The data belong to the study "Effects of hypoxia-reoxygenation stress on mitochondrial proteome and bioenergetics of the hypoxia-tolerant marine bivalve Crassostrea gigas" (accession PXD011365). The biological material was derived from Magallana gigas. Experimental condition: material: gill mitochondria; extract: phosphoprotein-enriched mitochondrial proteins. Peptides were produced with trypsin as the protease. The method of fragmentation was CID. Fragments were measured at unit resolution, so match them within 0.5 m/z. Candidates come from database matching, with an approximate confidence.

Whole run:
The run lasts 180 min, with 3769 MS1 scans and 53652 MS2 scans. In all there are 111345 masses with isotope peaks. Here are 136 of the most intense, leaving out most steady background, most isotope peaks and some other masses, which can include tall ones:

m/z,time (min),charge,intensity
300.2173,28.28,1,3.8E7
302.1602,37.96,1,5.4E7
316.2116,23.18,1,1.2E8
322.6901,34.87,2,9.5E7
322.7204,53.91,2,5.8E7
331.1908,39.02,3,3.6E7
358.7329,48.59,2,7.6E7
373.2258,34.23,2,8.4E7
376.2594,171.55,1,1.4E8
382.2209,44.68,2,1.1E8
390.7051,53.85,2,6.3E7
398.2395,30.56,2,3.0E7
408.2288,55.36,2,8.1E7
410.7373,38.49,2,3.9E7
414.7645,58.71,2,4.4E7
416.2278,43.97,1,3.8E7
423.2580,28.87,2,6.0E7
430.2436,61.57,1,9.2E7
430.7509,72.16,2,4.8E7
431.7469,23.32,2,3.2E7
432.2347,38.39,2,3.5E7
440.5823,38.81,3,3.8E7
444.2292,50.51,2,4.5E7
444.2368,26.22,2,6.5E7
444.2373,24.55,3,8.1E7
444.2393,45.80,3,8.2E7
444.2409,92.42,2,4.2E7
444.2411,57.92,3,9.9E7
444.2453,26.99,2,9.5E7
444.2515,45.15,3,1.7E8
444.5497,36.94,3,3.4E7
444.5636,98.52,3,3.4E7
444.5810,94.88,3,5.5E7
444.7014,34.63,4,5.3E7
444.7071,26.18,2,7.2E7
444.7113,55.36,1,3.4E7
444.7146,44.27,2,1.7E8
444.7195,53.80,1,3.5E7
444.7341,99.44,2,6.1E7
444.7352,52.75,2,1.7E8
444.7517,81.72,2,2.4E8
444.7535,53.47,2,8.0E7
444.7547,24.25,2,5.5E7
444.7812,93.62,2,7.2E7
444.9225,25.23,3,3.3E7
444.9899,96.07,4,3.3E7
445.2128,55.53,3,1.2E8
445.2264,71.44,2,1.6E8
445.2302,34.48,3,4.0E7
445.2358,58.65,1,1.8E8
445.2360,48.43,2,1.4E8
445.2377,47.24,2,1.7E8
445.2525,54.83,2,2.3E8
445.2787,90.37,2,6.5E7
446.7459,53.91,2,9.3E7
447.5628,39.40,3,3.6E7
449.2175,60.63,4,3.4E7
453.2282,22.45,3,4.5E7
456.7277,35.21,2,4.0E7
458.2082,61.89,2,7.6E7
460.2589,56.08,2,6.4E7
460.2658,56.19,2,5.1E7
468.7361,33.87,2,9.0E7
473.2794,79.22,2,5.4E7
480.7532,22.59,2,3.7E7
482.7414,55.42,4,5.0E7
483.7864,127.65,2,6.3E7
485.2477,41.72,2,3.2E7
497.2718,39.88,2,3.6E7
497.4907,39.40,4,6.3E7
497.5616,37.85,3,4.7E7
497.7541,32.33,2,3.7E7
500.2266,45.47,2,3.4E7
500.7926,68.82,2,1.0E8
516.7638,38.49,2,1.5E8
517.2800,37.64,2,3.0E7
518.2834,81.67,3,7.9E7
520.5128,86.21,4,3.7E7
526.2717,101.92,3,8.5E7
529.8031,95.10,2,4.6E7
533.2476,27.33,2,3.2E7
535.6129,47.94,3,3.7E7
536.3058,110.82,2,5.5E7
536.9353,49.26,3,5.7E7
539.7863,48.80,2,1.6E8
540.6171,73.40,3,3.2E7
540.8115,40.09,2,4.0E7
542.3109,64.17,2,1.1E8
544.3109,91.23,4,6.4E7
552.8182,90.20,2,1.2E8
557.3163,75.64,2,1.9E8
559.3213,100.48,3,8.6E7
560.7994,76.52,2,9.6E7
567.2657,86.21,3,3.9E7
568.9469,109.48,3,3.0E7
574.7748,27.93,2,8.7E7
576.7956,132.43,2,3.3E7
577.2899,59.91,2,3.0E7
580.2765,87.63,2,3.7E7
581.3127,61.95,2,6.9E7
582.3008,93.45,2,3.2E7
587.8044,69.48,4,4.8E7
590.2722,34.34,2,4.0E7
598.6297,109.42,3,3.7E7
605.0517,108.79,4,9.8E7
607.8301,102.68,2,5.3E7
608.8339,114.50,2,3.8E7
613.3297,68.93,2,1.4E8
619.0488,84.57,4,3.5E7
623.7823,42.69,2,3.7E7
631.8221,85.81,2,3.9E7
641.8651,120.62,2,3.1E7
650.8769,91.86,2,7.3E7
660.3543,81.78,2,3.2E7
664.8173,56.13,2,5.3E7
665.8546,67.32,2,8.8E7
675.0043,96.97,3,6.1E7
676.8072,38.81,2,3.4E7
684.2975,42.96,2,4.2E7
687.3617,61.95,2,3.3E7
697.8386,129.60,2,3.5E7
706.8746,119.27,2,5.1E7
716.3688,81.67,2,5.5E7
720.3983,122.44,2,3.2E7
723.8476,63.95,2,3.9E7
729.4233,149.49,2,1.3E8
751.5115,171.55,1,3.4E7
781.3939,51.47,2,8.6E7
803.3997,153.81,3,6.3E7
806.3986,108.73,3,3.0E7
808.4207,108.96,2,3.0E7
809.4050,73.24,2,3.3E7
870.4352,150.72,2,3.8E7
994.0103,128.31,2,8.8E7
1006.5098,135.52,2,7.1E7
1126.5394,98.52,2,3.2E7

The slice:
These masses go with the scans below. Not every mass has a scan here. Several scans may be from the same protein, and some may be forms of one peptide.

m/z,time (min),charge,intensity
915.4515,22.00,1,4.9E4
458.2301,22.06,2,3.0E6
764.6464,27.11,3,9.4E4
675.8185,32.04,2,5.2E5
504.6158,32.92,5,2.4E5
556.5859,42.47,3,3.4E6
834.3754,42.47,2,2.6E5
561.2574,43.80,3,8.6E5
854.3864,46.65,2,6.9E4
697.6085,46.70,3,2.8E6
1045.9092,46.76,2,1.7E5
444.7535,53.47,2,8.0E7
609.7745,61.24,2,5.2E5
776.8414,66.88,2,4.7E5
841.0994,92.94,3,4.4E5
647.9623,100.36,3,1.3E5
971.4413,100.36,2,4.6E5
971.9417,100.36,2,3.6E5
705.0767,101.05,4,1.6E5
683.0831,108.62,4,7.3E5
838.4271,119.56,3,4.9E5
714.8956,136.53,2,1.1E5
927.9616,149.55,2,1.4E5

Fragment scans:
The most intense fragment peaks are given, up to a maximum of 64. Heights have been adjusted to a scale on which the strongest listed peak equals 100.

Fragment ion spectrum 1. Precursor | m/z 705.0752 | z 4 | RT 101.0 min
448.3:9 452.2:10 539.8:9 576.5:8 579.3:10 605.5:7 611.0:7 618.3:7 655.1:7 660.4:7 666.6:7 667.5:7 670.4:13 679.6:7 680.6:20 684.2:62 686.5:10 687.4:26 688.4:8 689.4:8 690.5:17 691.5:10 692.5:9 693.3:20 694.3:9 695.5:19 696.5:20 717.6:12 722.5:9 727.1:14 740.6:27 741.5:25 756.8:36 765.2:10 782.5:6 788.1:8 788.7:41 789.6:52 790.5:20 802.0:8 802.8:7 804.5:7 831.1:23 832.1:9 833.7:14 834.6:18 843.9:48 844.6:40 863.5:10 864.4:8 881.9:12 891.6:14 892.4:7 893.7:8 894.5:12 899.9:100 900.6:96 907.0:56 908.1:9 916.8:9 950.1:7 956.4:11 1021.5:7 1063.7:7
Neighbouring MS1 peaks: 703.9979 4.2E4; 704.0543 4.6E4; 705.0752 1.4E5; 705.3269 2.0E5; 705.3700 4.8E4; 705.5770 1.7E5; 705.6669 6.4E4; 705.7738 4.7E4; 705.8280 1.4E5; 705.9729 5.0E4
Hits: {"C(pam)NYVVEKEDSVTWDKEELMWSR": 0.65}
Ion assignments: 448.3 -> y3 | 579.3 -> y4 | 539.8 -> y8 2+ | 690.5 -> y10 2+ | 891.6 -> y14 2+ | 680.6 -> y16 3+ | 756.8 -> y18 3+ | 789.6 -> y19 3+ | 843.9 -> y20 3+ | 452.2 -> b3 | 576.5 -> b9 2+ | 1063.7 -> b17 2+ | 881.9 -> y21 3+ or b21 3+

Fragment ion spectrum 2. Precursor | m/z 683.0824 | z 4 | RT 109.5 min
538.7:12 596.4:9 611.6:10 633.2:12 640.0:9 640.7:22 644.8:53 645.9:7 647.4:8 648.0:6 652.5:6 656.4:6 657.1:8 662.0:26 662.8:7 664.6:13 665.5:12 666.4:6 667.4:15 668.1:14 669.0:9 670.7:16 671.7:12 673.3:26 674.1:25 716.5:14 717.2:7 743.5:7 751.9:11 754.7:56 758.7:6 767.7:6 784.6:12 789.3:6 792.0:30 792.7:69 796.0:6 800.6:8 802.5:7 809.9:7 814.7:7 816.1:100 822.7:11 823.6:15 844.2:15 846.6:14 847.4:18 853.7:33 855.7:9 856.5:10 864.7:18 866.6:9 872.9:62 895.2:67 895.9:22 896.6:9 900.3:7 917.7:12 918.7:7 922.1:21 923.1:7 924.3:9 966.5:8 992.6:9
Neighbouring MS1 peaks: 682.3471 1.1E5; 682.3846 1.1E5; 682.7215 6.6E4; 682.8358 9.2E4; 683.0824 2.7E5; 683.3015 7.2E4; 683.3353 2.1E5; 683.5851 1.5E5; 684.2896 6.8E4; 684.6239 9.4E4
Hits: unidentified

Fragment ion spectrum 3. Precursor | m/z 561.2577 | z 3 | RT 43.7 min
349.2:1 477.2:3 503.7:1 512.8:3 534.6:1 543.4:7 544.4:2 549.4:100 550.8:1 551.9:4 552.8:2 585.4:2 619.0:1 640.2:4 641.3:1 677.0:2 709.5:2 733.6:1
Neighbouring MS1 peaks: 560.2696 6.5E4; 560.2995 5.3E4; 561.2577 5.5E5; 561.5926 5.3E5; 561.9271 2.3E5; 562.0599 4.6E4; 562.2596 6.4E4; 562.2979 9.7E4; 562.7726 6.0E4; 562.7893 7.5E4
Hits: {"ESLDRPDAGTYQC(pam)R": 0.40}
Ion assignments: 477.2 -> y3 | 640.2 -> y4 | 641.3 -> y4 iso1

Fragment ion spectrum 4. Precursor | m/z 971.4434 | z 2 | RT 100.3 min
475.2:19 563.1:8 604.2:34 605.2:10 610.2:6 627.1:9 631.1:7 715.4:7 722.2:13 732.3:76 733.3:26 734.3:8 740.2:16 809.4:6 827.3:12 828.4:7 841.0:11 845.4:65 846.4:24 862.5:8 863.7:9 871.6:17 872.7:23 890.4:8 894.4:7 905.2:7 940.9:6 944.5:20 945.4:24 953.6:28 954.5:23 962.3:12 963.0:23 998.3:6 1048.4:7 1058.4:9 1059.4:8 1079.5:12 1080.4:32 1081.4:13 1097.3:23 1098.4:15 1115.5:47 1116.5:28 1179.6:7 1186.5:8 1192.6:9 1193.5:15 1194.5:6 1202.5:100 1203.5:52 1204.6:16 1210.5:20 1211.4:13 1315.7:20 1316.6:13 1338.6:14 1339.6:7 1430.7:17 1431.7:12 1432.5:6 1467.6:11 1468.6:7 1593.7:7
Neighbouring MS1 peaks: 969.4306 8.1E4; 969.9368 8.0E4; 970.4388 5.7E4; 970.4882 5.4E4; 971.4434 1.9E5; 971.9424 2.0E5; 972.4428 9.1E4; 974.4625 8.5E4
Hits: {"C(cam)TSYDISGNVIQENWR": 0.99}
Ion assignments: 475.2 -> y3 | 604.2 -> y4 | 732.3 -> y5 | 845.4 -> y6 | 944.5 -> y7 | 1058.4 -> y8 | 1115.5 -> y9 | 1202.5 -> y10 | 1315.7 -> y11 | 1430.7 -> y12 | 1593.7 -> y13 | 841.0 -> y14 2+ | 627.1 -> b5 | 740.2 -> b6 | 827.3 -> b7 | 998.3 -> b9 | 1097.3 -> b10 | 1210.5 -> b11 | 1338.6 -> b12 | 1467.6 -> b13 | 715.4 -> y5-NH3 | 610.2 -> b5-NH3 | 722.2 -> b6-H2O | 809.4 -> b7-H2O | 1079.5 -> b10-H2O | 1080.4 -> b10-NH3 | 1192.6 -> b11-H2O | 1193.5 -> b11-NH3 | 962.3 -> p-H2O 2+ | 605.2 -> y4 iso1 | 733.3 -> y5 iso1 | 846.4 -> y6 iso1 | 1081.4 -> b10-NH3 iso1 | 1098.4 -> b10 iso1 | 1116.5 -> y9 iso1 | 1194.5 -> b11-NH3 iso1 | 1203.5 -> y10 iso1 | 1211.4 -> b11 iso1 | 1316.6 -> y11 iso1 | 1339.6 -> b12 iso1 | 1431.7 -> y12 iso1 | 1468.6 -> b13 iso1

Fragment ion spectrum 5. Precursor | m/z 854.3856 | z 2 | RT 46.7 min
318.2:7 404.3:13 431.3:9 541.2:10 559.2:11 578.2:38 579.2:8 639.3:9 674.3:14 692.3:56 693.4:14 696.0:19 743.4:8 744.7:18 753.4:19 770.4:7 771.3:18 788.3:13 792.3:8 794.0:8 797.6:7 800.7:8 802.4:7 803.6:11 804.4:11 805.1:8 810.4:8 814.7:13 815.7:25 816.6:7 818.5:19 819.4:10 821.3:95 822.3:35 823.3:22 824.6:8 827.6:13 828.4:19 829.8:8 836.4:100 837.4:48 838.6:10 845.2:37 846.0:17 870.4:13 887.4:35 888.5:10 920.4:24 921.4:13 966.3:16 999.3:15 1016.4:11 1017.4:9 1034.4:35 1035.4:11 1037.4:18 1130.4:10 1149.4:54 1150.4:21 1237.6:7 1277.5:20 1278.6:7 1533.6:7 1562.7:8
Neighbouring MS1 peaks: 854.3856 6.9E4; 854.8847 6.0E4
Hits: {"TTDLQDNVENC(pam)QTR": 0.90}
Ion assignments: 404.3 -> y3 | 578.2 -> y4 | 692.3 -> y5 | 821.3 -> y6 | 920.4 -> y7 | 1034.4 -> y8 | 1149.4 -> y9 | 1277.5 -> y10 | 639.3 -> y10 2+ | 696.0 -> y11 2+ | 753.4 -> y12 2+ | 318.2 -> b3 | 431.3 -> b4 | 559.2 -> b5 | 674.3 -> b6 | 788.3 -> b7 | 887.4 -> b8 | 1016.4 -> b9 | 1130.4 -> b10 | 1533.6 -> b13 | 541.2 -> b5-H2O | 770.4 -> b7-H2O | 771.3 -> b7-NH3 | 870.4 -> b8-NH3 | 999.3 -> b9-NH3 | 845.2 -> p-H2O 2+ | 579.2 -> y4 iso1 | 693.4 -> y5 iso1 | 822.3 -> y6 iso1 | 888.5 -> b8 iso1 | 921.4 -> y7 iso1 | 1035.4 -> y8 iso1 | 1150.4 -> y9 iso1 | 1278.6 -> y10 iso1

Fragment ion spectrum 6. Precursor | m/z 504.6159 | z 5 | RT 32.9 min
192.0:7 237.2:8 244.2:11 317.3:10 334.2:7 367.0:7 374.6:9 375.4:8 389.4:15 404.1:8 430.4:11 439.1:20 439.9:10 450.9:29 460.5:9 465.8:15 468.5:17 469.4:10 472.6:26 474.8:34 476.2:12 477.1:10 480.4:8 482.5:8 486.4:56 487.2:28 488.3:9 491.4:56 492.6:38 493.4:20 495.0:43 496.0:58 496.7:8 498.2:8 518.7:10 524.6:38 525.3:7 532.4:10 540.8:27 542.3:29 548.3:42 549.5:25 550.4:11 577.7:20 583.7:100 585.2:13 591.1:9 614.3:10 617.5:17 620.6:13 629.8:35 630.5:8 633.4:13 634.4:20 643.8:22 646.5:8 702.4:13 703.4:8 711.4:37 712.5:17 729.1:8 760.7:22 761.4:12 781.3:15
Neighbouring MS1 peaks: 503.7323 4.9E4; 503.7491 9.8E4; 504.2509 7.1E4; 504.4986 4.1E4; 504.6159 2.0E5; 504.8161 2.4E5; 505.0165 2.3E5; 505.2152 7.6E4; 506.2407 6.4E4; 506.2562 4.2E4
Hits: {"SREMEDEADGGDEVVNSDDHKGK": 0.99}
Ion assignments: 450.9 -> y8 2+ | 614.3 -> y11 2+ | 729.1 -> y14 2+ | 486.4 -> y14 3+ | 524.6 -> y15 3+ | 548.3 -> y16 3+ | 629.8 -> y18 3+ | 244.2 -> b2 | 633.4 -> b5 | 317.3 -> b5 2+ | 374.6 -> b6 2+ | 439.1 -> b7 2+ | 474.8 -> b8 2+ | 532.4 -> b9 2+ | 711.4 -> b13 2+ | 760.7 -> b14 2+

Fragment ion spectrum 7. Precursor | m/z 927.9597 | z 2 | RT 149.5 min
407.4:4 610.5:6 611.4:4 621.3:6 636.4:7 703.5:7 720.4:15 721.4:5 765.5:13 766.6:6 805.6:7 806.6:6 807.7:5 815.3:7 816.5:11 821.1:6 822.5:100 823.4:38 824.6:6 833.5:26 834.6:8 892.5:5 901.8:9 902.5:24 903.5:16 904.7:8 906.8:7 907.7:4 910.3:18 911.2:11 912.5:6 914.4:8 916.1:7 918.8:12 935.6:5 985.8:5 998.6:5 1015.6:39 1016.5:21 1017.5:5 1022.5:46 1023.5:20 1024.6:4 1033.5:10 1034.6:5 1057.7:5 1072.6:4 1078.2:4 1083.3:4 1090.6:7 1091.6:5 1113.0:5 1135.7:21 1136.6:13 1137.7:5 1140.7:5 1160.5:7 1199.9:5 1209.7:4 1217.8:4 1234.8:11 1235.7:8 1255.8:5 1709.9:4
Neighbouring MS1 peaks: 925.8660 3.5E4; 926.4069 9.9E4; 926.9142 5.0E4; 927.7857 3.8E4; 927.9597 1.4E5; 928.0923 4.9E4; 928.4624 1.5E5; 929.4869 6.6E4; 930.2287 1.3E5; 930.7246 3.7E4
Hits: {"DVNEYVLSIGENDLFK": 0.99}
Ion assignments: 407.4 -> y3 | 636.4 -> y5 | 765.5 -> y6 | 822.5 -> y7 | 935.6 -> y8 | 1022.5 -> y9 | 1135.7 -> y10 | 1234.8 -> y11 | 821.1 -> y14 2+ | 621.3 -> b5 | 720.4 -> b6 | 833.5 -> b7 | 1033.5 -> b9 | 1090.6 -> b10 | 1217.8 -> y11-NH3 | 815.3 -> b7-H2O | 816.5 -> b7-NH3 | 902.5 -> b8-H2O | 1015.6 -> b9-H2O | 1072.6 -> b10-H2O | 892.5 -> a8 | 918.8 -> p-H2O 2+ | 721.4 -> b6 iso1 | 766.6 -> y6 iso1 | 823.4 -> y7 iso1 | 834.6 -> b7 iso1 | 903.5 -> b8-H2O iso1 | 1023.5 -> y9 iso1 | 1034.6 -> b9 iso1 | 1091.6 -> b10 iso1 | 1136.6 -> y10 iso1 | 1235.7 -> y11 iso1

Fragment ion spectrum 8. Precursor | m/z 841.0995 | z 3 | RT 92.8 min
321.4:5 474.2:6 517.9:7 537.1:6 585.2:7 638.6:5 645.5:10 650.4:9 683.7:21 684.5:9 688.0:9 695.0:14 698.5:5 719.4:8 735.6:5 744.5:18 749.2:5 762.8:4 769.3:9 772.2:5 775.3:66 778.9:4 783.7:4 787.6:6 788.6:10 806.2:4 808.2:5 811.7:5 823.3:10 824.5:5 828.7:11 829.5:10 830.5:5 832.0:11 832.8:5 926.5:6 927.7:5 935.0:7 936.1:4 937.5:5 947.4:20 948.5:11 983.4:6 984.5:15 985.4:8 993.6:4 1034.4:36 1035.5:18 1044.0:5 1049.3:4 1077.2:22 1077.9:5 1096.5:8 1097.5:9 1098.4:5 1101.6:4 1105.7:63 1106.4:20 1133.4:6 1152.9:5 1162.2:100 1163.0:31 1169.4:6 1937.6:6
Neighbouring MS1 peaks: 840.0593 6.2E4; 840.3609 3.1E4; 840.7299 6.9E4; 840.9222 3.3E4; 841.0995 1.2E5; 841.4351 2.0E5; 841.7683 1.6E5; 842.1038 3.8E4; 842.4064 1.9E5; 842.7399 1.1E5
Hits: {"VVIGGQVEEGEKYISPTVLTDC(cam)K": 0.90}
Ion assignments: 806.2 -> y14 2+ | 984.5 -> y17 2+ | 1077.2 -> y19 2+ | 1105.7 -> y20 2+ | 1162.2 -> y21 2+ | 775.3 -> y21 3+ | 808.2 -> y22 3+ | 1097.5 -> b11 | 695.0 -> b13 2+ | 1096.5 -> y20-H2O 2+ | 769.3 -> y21-H2O 3+ or y13-NH3 2+ | 1098.4 -> b11 iso1

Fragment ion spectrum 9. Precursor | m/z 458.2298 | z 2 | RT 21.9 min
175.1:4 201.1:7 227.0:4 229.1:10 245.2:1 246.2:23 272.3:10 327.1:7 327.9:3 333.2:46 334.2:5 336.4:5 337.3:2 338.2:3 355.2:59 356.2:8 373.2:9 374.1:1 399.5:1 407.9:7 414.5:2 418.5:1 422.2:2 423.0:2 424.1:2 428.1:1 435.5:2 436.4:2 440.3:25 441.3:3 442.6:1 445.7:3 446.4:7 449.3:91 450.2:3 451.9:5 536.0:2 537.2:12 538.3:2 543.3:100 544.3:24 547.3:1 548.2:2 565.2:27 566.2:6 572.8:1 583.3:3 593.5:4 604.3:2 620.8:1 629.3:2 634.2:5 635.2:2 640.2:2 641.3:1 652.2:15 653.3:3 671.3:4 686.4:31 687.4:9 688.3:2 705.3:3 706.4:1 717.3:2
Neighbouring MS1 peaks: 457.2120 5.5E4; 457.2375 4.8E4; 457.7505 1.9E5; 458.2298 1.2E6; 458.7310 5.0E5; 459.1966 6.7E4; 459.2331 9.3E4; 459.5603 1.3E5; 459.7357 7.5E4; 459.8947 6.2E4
Hits: {"EDQPLSAR": 0.99}
Ion assignments: 175.1 -> y1 | 246.2 -> y2 | 333.2 -> y3 | 446.4 -> y4 | 543.3 -> y5 | 272.3 -> y5 2+ | 671.3 -> y6 | 336.4 -> y6 2+ | 373.2 -> b3 | 583.3 -> b5 | 229.1 -> y2-NH3 | 227.0 -> b2-H2O | 355.2 -> b3-H2O | 565.2 -> b5-H2O | 652.2 -> b6-H2O | 449.3 -> p-H2O 2+ | 374.1 -> b3 iso1 | 544.3 -> y5 iso1

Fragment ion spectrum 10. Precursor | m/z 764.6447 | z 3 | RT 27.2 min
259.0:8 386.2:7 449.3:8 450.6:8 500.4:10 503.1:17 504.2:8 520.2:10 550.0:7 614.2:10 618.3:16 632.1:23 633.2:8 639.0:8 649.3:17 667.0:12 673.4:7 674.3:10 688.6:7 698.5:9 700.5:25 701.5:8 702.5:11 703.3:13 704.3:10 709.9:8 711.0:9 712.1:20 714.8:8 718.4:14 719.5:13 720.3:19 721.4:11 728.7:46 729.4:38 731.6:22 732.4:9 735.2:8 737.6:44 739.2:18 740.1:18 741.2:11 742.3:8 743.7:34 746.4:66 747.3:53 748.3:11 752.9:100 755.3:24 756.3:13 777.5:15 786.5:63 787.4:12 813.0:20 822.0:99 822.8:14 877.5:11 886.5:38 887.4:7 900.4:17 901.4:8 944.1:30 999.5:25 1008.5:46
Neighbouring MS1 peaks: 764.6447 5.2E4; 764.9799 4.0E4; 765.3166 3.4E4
Hits: {"EM(ox)EDEADGGDEVVNSDDHKGK": 0.99}
Ion assignments: 900.4 -> y8 | 999.5 -> y9 | 500.4 -> y9 2+ | 550.0 -> y10 2+ | 614.2 -> y11 2+ | 700.5 -> y13 2+ | 728.7 -> y14 2+ | 822.0 -> y16 2+ | 886.5 -> y17 2+ | 944.1 -> y18 2+ | 1008.5 -> y19 2+ | 259.0 -> b2-H2O | 703.3 -> b6-H2O | 786.5 -> y7 or y15 2+ | 901.4 -> y8 iso1

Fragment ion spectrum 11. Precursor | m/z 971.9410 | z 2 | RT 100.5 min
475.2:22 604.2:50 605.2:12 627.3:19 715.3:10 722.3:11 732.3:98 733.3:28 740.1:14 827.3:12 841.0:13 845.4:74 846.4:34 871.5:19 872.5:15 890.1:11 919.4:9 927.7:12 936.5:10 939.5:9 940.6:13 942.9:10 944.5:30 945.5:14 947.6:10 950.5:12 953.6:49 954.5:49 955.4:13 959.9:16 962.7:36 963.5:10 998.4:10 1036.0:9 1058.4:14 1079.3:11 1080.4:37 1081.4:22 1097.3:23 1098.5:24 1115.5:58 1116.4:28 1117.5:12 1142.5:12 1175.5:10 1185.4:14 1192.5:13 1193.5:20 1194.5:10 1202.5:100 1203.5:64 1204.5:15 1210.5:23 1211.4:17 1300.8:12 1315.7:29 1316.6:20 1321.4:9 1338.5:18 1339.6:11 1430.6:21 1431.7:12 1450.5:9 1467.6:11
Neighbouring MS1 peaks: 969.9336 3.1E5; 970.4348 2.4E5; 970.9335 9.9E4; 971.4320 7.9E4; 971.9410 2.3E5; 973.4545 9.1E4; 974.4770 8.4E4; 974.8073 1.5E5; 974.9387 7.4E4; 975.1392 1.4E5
Hits: {"C(cam)TSYDISGNVIQENWR as its M+1 isotope": 0.99}
Ion assignments: 475.2 -> y3 | 604.2 -> y4 | 732.3 -> y5 | 845.4 -> y6 | 944.5 -> y7 | 1058.4 -> y8 | 1115.5 -> y9 | 1202.5 -> y10 | 1315.7 -> y11 | 1430.6 -> y12 | 841.0 -> y14 2+ | 740.1 -> b6 | 998.4 -> b9 | 1097.3 -> b10 | 1210.5 -> b11 | 1338.5 -> b12 | 1467.6 -> b13 | 1098.5 -> y9-NH3 | 722.3 -> b6-H2O | 1079.3 -> b10-H2O | 1080.4 -> b10-NH3 | 1192.5 -> b11-H2O | 1193.5 -> b11-NH3 | 827.3 -> b7 or y6-H2O | 962.7 -> p-H2O 2+ | 605.2 -> y4 iso1 | 733.3 -> y5 iso1 | 846.4 -> y6 iso1 | 945.5 -> y7 iso1 | 1081.4 -> b10-NH3 iso1 | 1116.4 -> y9 iso1 | 1194.5 -> b11-NH3 iso1 | 1203.5 -> y10 iso1 | 1211.4 -> b11 iso1 | 1316.6 -> y11 iso1 | 1339.6 -> b12 iso1 | 1431.7 -> y12 iso1

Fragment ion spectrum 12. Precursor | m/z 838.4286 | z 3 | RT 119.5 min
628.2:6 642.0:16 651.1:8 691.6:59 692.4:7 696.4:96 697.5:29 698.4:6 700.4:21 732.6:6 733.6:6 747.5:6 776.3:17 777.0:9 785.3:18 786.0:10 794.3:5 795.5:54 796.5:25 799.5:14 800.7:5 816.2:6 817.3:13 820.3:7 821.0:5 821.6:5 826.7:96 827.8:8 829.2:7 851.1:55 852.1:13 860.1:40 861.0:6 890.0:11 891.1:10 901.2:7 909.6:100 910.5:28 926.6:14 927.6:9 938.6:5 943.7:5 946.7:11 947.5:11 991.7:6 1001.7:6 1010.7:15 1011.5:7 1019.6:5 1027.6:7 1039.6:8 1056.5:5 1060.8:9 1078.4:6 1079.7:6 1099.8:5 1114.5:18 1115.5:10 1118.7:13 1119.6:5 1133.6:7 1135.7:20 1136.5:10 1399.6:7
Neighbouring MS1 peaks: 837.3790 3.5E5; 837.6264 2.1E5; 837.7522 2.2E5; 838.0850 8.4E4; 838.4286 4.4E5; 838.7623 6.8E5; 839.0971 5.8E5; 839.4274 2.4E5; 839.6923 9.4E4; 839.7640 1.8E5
Hits: {"LTWGGVGNPSSE(me)TVSTMVPLNGAPK": 0.30}
Ion assignments: 696.4 -> y7 | 795.5 -> y8 | 926.6 -> y9 | 1027.6 -> y10 | 1114.5 -> y11 | 785.3 -> b8 | 1056.5 -> b11 | 651.1 -> b13 2+ | 1399.6 -> b14 | 700.4 -> b14 2+ | 860.1 -> b17 2+ | 909.6 -> b18 2+ | 1135.7 -> b23 2+ | 642.0 -> b13-H2O 2+ | 691.6 -> b14-H2O 2+ | 851.1 -> b17-H2O 2+ | 697.5 -> y7 iso1 | 796.5 -> y8 iso1 | 927.6 -> y9 iso1 | 1115.5 -> y11 iso1

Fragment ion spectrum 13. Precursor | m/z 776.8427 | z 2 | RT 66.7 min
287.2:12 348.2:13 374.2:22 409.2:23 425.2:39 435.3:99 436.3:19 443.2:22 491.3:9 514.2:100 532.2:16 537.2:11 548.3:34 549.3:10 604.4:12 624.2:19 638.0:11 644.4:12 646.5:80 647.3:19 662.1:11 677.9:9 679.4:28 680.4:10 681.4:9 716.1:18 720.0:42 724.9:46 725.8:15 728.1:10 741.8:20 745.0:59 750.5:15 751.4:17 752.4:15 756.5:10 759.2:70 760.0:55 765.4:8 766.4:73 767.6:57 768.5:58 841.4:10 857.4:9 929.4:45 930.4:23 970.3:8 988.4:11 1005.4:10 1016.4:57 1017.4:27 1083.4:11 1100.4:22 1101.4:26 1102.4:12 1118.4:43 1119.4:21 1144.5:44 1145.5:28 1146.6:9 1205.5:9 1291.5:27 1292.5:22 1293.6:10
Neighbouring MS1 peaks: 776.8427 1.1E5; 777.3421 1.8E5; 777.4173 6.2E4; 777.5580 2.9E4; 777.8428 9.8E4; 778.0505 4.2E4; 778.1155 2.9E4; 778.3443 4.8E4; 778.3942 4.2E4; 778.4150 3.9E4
Hits: {"NFM(ox)QSYSMISSNK": 0.99}
Ion assignments: 348.2 -> y3 | 435.3 -> y4 | 548.3 -> y5 | 679.4 -> y6 | 766.4 -> y7 | 929.4 -> y8 | 1016.4 -> y9 | 1144.5 -> y10 | 1291.5 -> y11 | 646.5 -> y11 2+ | 720.0 -> y12 2+ | 409.2 -> b3 | 537.2 -> b4 | 624.2 -> b5 | 1005.4 -> b8 | 1118.4 -> b9 | 1205.5 -> b10 | 857.4 -> b7-NH3 | 988.4 -> b8-NH3 | 1100.4 -> b9-H2O | 1101.4 -> b9-NH3 | 436.3 -> y4 iso1 | 549.3 -> y5 iso1 | 680.4 -> y6 iso1 | 930.4 -> y8 iso1 | 1017.4 -> y9 iso1 | 1102.4 -> b9-NH3 iso1 | 1119.4 -> b9 iso1 | 1145.5 -> y10 iso1

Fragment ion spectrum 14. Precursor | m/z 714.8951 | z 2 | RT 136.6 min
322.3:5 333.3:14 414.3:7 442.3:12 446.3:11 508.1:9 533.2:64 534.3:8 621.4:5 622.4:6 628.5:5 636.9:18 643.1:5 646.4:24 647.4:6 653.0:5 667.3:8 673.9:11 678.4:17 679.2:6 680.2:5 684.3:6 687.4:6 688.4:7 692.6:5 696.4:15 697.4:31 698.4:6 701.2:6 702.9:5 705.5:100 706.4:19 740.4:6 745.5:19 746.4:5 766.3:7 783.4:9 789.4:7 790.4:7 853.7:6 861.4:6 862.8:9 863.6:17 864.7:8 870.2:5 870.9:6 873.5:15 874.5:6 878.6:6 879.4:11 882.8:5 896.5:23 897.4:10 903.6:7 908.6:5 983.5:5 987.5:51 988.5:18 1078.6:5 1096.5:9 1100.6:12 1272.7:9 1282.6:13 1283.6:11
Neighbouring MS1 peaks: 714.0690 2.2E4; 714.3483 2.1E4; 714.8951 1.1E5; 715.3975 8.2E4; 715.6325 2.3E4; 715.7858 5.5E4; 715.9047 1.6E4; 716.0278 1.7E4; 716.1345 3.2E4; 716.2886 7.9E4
Hits: {"GVGDINQVISLWK": 0.99}
Ion assignments: 333.3 -> y2 | 446.3 -> y3 | 533.2 -> y4 | 646.4 -> y5 | 745.5 -> y6 | 873.5 -> y7 | 987.5 -> y8 | 1100.6 -> y9 | 1272.7 -> y11 | 636.9 -> y11 2+ | 442.3 -> b5 | 684.3 -> b7 | 783.4 -> b8 | 896.5 -> b9 | 983.5 -> b10 | 1096.5 -> b11 | 1282.6 -> b12 | 667.3 -> b7-NH3 | 766.3 -> b8-NH3 | 878.6 -> b9-H2O | 879.4 -> b9-NH3 | 1078.6 -> b11-H2O | 414.3 -> a5 | 705.5 -> p-H2O 2+ | 534.3 -> y4 iso1 | 647.4 -> y5 iso1 | 746.4 -> y6 iso1 | 874.5 -> y7 iso1 | 897.4 -> b9 iso1 | 988.5 -> y8 iso1 | 1283.6 -> b12 iso1

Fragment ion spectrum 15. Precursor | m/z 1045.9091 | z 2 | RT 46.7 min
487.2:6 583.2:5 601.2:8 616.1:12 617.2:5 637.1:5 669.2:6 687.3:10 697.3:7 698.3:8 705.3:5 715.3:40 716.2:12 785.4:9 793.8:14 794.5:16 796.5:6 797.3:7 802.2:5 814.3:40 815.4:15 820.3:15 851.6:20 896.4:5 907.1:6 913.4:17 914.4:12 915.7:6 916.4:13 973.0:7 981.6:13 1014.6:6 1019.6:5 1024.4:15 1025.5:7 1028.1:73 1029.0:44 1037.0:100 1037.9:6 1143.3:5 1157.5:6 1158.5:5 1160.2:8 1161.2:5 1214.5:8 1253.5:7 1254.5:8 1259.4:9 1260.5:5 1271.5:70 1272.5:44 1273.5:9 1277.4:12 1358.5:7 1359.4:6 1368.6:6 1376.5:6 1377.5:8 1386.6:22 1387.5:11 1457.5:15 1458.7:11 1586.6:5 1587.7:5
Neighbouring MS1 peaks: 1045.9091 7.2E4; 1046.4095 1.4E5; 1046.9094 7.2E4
Hits: {"EMEDEADGGDEVVNSDDHK": 0.99}
Ion assignments: 601.2 -> y5 | 715.3 -> y6 | 814.3 -> y7 | 913.4 -> y8 | 1157.5 -> y10 | 1214.5 -> y11 | 1271.5 -> y12 | 1386.6 -> y13 | 1457.5 -> y14 | 1586.6 -> y15 | 793.8 -> y15 2+ | 851.6 -> y16 2+ | 915.7 -> y17 2+ | 981.6 -> y18 2+ | 705.3 -> b6 | 820.3 -> b7 | 1277.4 -> b12 | 1376.5 -> b13 | 583.2 -> y5-H2O | 697.3 -> y6-H2O | 698.3 -> y6-NH3 | 796.5 -> y7-H2O | 797.3 -> y7-NH3 | 896.4 -> y8-NH3 | 1024.4 -> y9-H2O | 1253.5 -> y12-H2O | 1254.5 -> y12-NH3 | 1368.6 -> y13-H2O | 487.2 -> b4-H2O | 616.1 -> b5-H2O | 687.3 -> b6-H2O | 802.2 -> b7-H2O | 1259.4 -> b12-H2O | 1358.5 -> b13-H2O | 1037.0 -> p-H2O 2+ | 716.2 -> y6 iso1 | 815.4 -> y7 iso1 | 914.4 -> y8 iso1 | 1158.5 -> y10 iso1 | 1260.5 -> b12-H2O iso1 | 1272.5 -> y12 iso1 | 1359.4 -> b13-H2O iso1 | 1387.5 -> y13 iso1 | 1458.7 -> y14 iso1 | 1587.7 -> y15 iso1

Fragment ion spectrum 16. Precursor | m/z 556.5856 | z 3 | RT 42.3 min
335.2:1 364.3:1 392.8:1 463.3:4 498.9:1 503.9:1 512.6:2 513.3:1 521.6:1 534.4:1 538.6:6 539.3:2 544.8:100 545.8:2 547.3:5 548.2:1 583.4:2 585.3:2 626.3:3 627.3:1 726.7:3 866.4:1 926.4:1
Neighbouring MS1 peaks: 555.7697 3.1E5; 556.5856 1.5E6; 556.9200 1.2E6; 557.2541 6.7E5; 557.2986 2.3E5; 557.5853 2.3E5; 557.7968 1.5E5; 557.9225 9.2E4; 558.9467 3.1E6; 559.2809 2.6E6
Hits: {"ESLDRPDAGTYQC(cam)R": 0.90}
Ion assignments: 463.3 -> y3 | 626.3 -> y4 | 726.7 -> y12 2+ | 627.3 -> y4 iso1

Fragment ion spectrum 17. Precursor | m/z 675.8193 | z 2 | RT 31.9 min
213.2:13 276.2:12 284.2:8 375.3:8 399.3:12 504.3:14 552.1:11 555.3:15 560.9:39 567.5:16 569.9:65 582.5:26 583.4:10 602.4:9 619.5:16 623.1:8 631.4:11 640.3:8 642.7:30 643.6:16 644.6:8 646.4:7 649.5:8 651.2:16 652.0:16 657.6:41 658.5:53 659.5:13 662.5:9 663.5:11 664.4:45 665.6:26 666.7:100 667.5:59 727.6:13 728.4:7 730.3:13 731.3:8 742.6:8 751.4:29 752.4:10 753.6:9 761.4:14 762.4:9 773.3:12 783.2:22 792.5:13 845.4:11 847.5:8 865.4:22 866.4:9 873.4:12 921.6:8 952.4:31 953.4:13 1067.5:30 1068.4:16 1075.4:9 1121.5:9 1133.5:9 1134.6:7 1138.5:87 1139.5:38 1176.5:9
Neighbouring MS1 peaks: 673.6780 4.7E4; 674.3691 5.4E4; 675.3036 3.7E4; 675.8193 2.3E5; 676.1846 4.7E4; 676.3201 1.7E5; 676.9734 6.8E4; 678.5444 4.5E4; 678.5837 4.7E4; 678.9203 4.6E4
Hits: {"LVADSNSC(cam)EVTR": 0.99}
Ion assignments: 276.2 -> y2 | 375.3 -> y3 | 504.3 -> y4 | 664.4 -> y5 | 751.4 -> y6 | 865.4 -> y7 | 952.4 -> y8 | 1067.5 -> y9 | 1138.5 -> y10 | 569.9 -> y10 2+ | 619.5 -> y11 2+ | 213.2 -> b2 | 284.2 -> b3 | 399.3 -> b4 | 1075.4 -> b10 | 1176.5 -> b11 | 646.4 -> y5-H2O | 1121.5 -> y10-NH3 | 560.9 -> y10-H2O 2+ | 666.7 -> p-H2O 2+ | 752.4 -> y6 iso1 | 866.4 -> y7 iso1 | 953.4 -> y8 iso1 | 1068.4 -> y9 iso1 | 1139.5 -> y10 iso1

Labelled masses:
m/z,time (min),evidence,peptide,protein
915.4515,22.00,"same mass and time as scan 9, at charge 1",EDQPLSAR,Ig-like domain-containing protein (A0A8W8HRY9)
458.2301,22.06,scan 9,EDQPLSAR,Ig-like domain-containing protein (A0A8W8HRY9)
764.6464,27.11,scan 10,EM(ox)EDEADGGDEVVNSDDHKGK,Ig-like domain-containing protein (A0A8W8HRY9)
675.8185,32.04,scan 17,LVADSNSC(cam)EVTR,Uncharacterized protein (A0A8W8JRR8)
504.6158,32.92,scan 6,SREMEDEADGGDEVVNSDDHKGK,Ig-like domain-containing protein (A0A8W8HRY9)
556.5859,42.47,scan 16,ESLDRPDAGTYQC(cam)R,Ig-like domain-containing protein (A0A8W8HRY9)
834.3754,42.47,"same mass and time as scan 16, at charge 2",ESLDRPDAGTYQC(cam)R,Ig-like domain-containing protein (A0A8W8HRY9)
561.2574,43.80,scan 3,ESLDRPDAGTYQC(pam)R (only a guess),"Ig-like domain-containing protein (A0A8W8HRY9), if the peptide is right"
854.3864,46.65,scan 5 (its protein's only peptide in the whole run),TTDLQDNVENC(pam)QTR,Transmembrane and coiled-coil domains protein 1 (A0A8W8N8B8) (rests on one peptide)
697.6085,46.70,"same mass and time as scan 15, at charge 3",EMEDEADGGDEVVNSDDHK,Ig-like domain-containing protein (A0A8W8HRY9)
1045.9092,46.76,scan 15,EMEDEADGGDEVVNSDDHK,Ig-like domain-containing protein (A0A8W8HRY9)
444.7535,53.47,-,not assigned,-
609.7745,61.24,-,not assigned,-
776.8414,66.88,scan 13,NFM(ox)QSYSMISSNK,Ig-like domain-containing protein (A0A8W8HRY9)
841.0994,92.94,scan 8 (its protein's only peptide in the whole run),VVIGGQVEEGEKYISPTVLTDC(cam)K,Aldehyde dehydrogenase family 3 member B1 (K1R4K1) (rests on one peptide)
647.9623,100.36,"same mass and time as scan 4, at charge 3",C(cam)TSYDISGNVIQENWR,Uncharacterized protein (A0A8W8JRR8)
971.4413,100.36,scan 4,C(cam)TSYDISGNVIQENWR,Uncharacterized protein (A0A8W8JRR8)
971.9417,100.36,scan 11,C(cam)TSYDISGNVIQENWR as its M+1 isotope,Uncharacterized protein (A0A8W8JRR8)
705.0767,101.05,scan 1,C(pam)NYVVEKEDSVTWDKEELMWSR (uncertain),"Ig-like domain-containing protein (A0A8W8HRY9), if the peptide is right"
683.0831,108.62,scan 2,not assigned,-
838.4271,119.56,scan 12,LTWGGVGNPSSE(me)TVSTMVPLNGAPK (only a guess),"Ig-like domain-containing protein (A0A8W8HRY9), if the peptide is right"
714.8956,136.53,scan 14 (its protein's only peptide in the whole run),GVGDINQVISLWK,serine--tRNA ligase (A0A8W8HZC1) (rests on one peptide)
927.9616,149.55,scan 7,DVNEYVLSIGENDLFK,Uncharacterized protein (A0A8W8MG40)

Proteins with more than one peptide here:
- Scans 4, 11 and 17: 2 peptides of Uncharacterized protein (A0A8W8JRR8, Magallana gigas). These scans cover residues 29-40 and 106-121 of its 141 residues.
- Scans 6, 9, 10, 13, 15 and 16: 6 peptides of Ig-like domain-containing protein (A0A8W8HRY9, Magallana gigas). These scans cover residues 236-248, 256-269, 330-337 and 513-535 of its 544 residues. Scans 1, 3 and 12 may belong here too.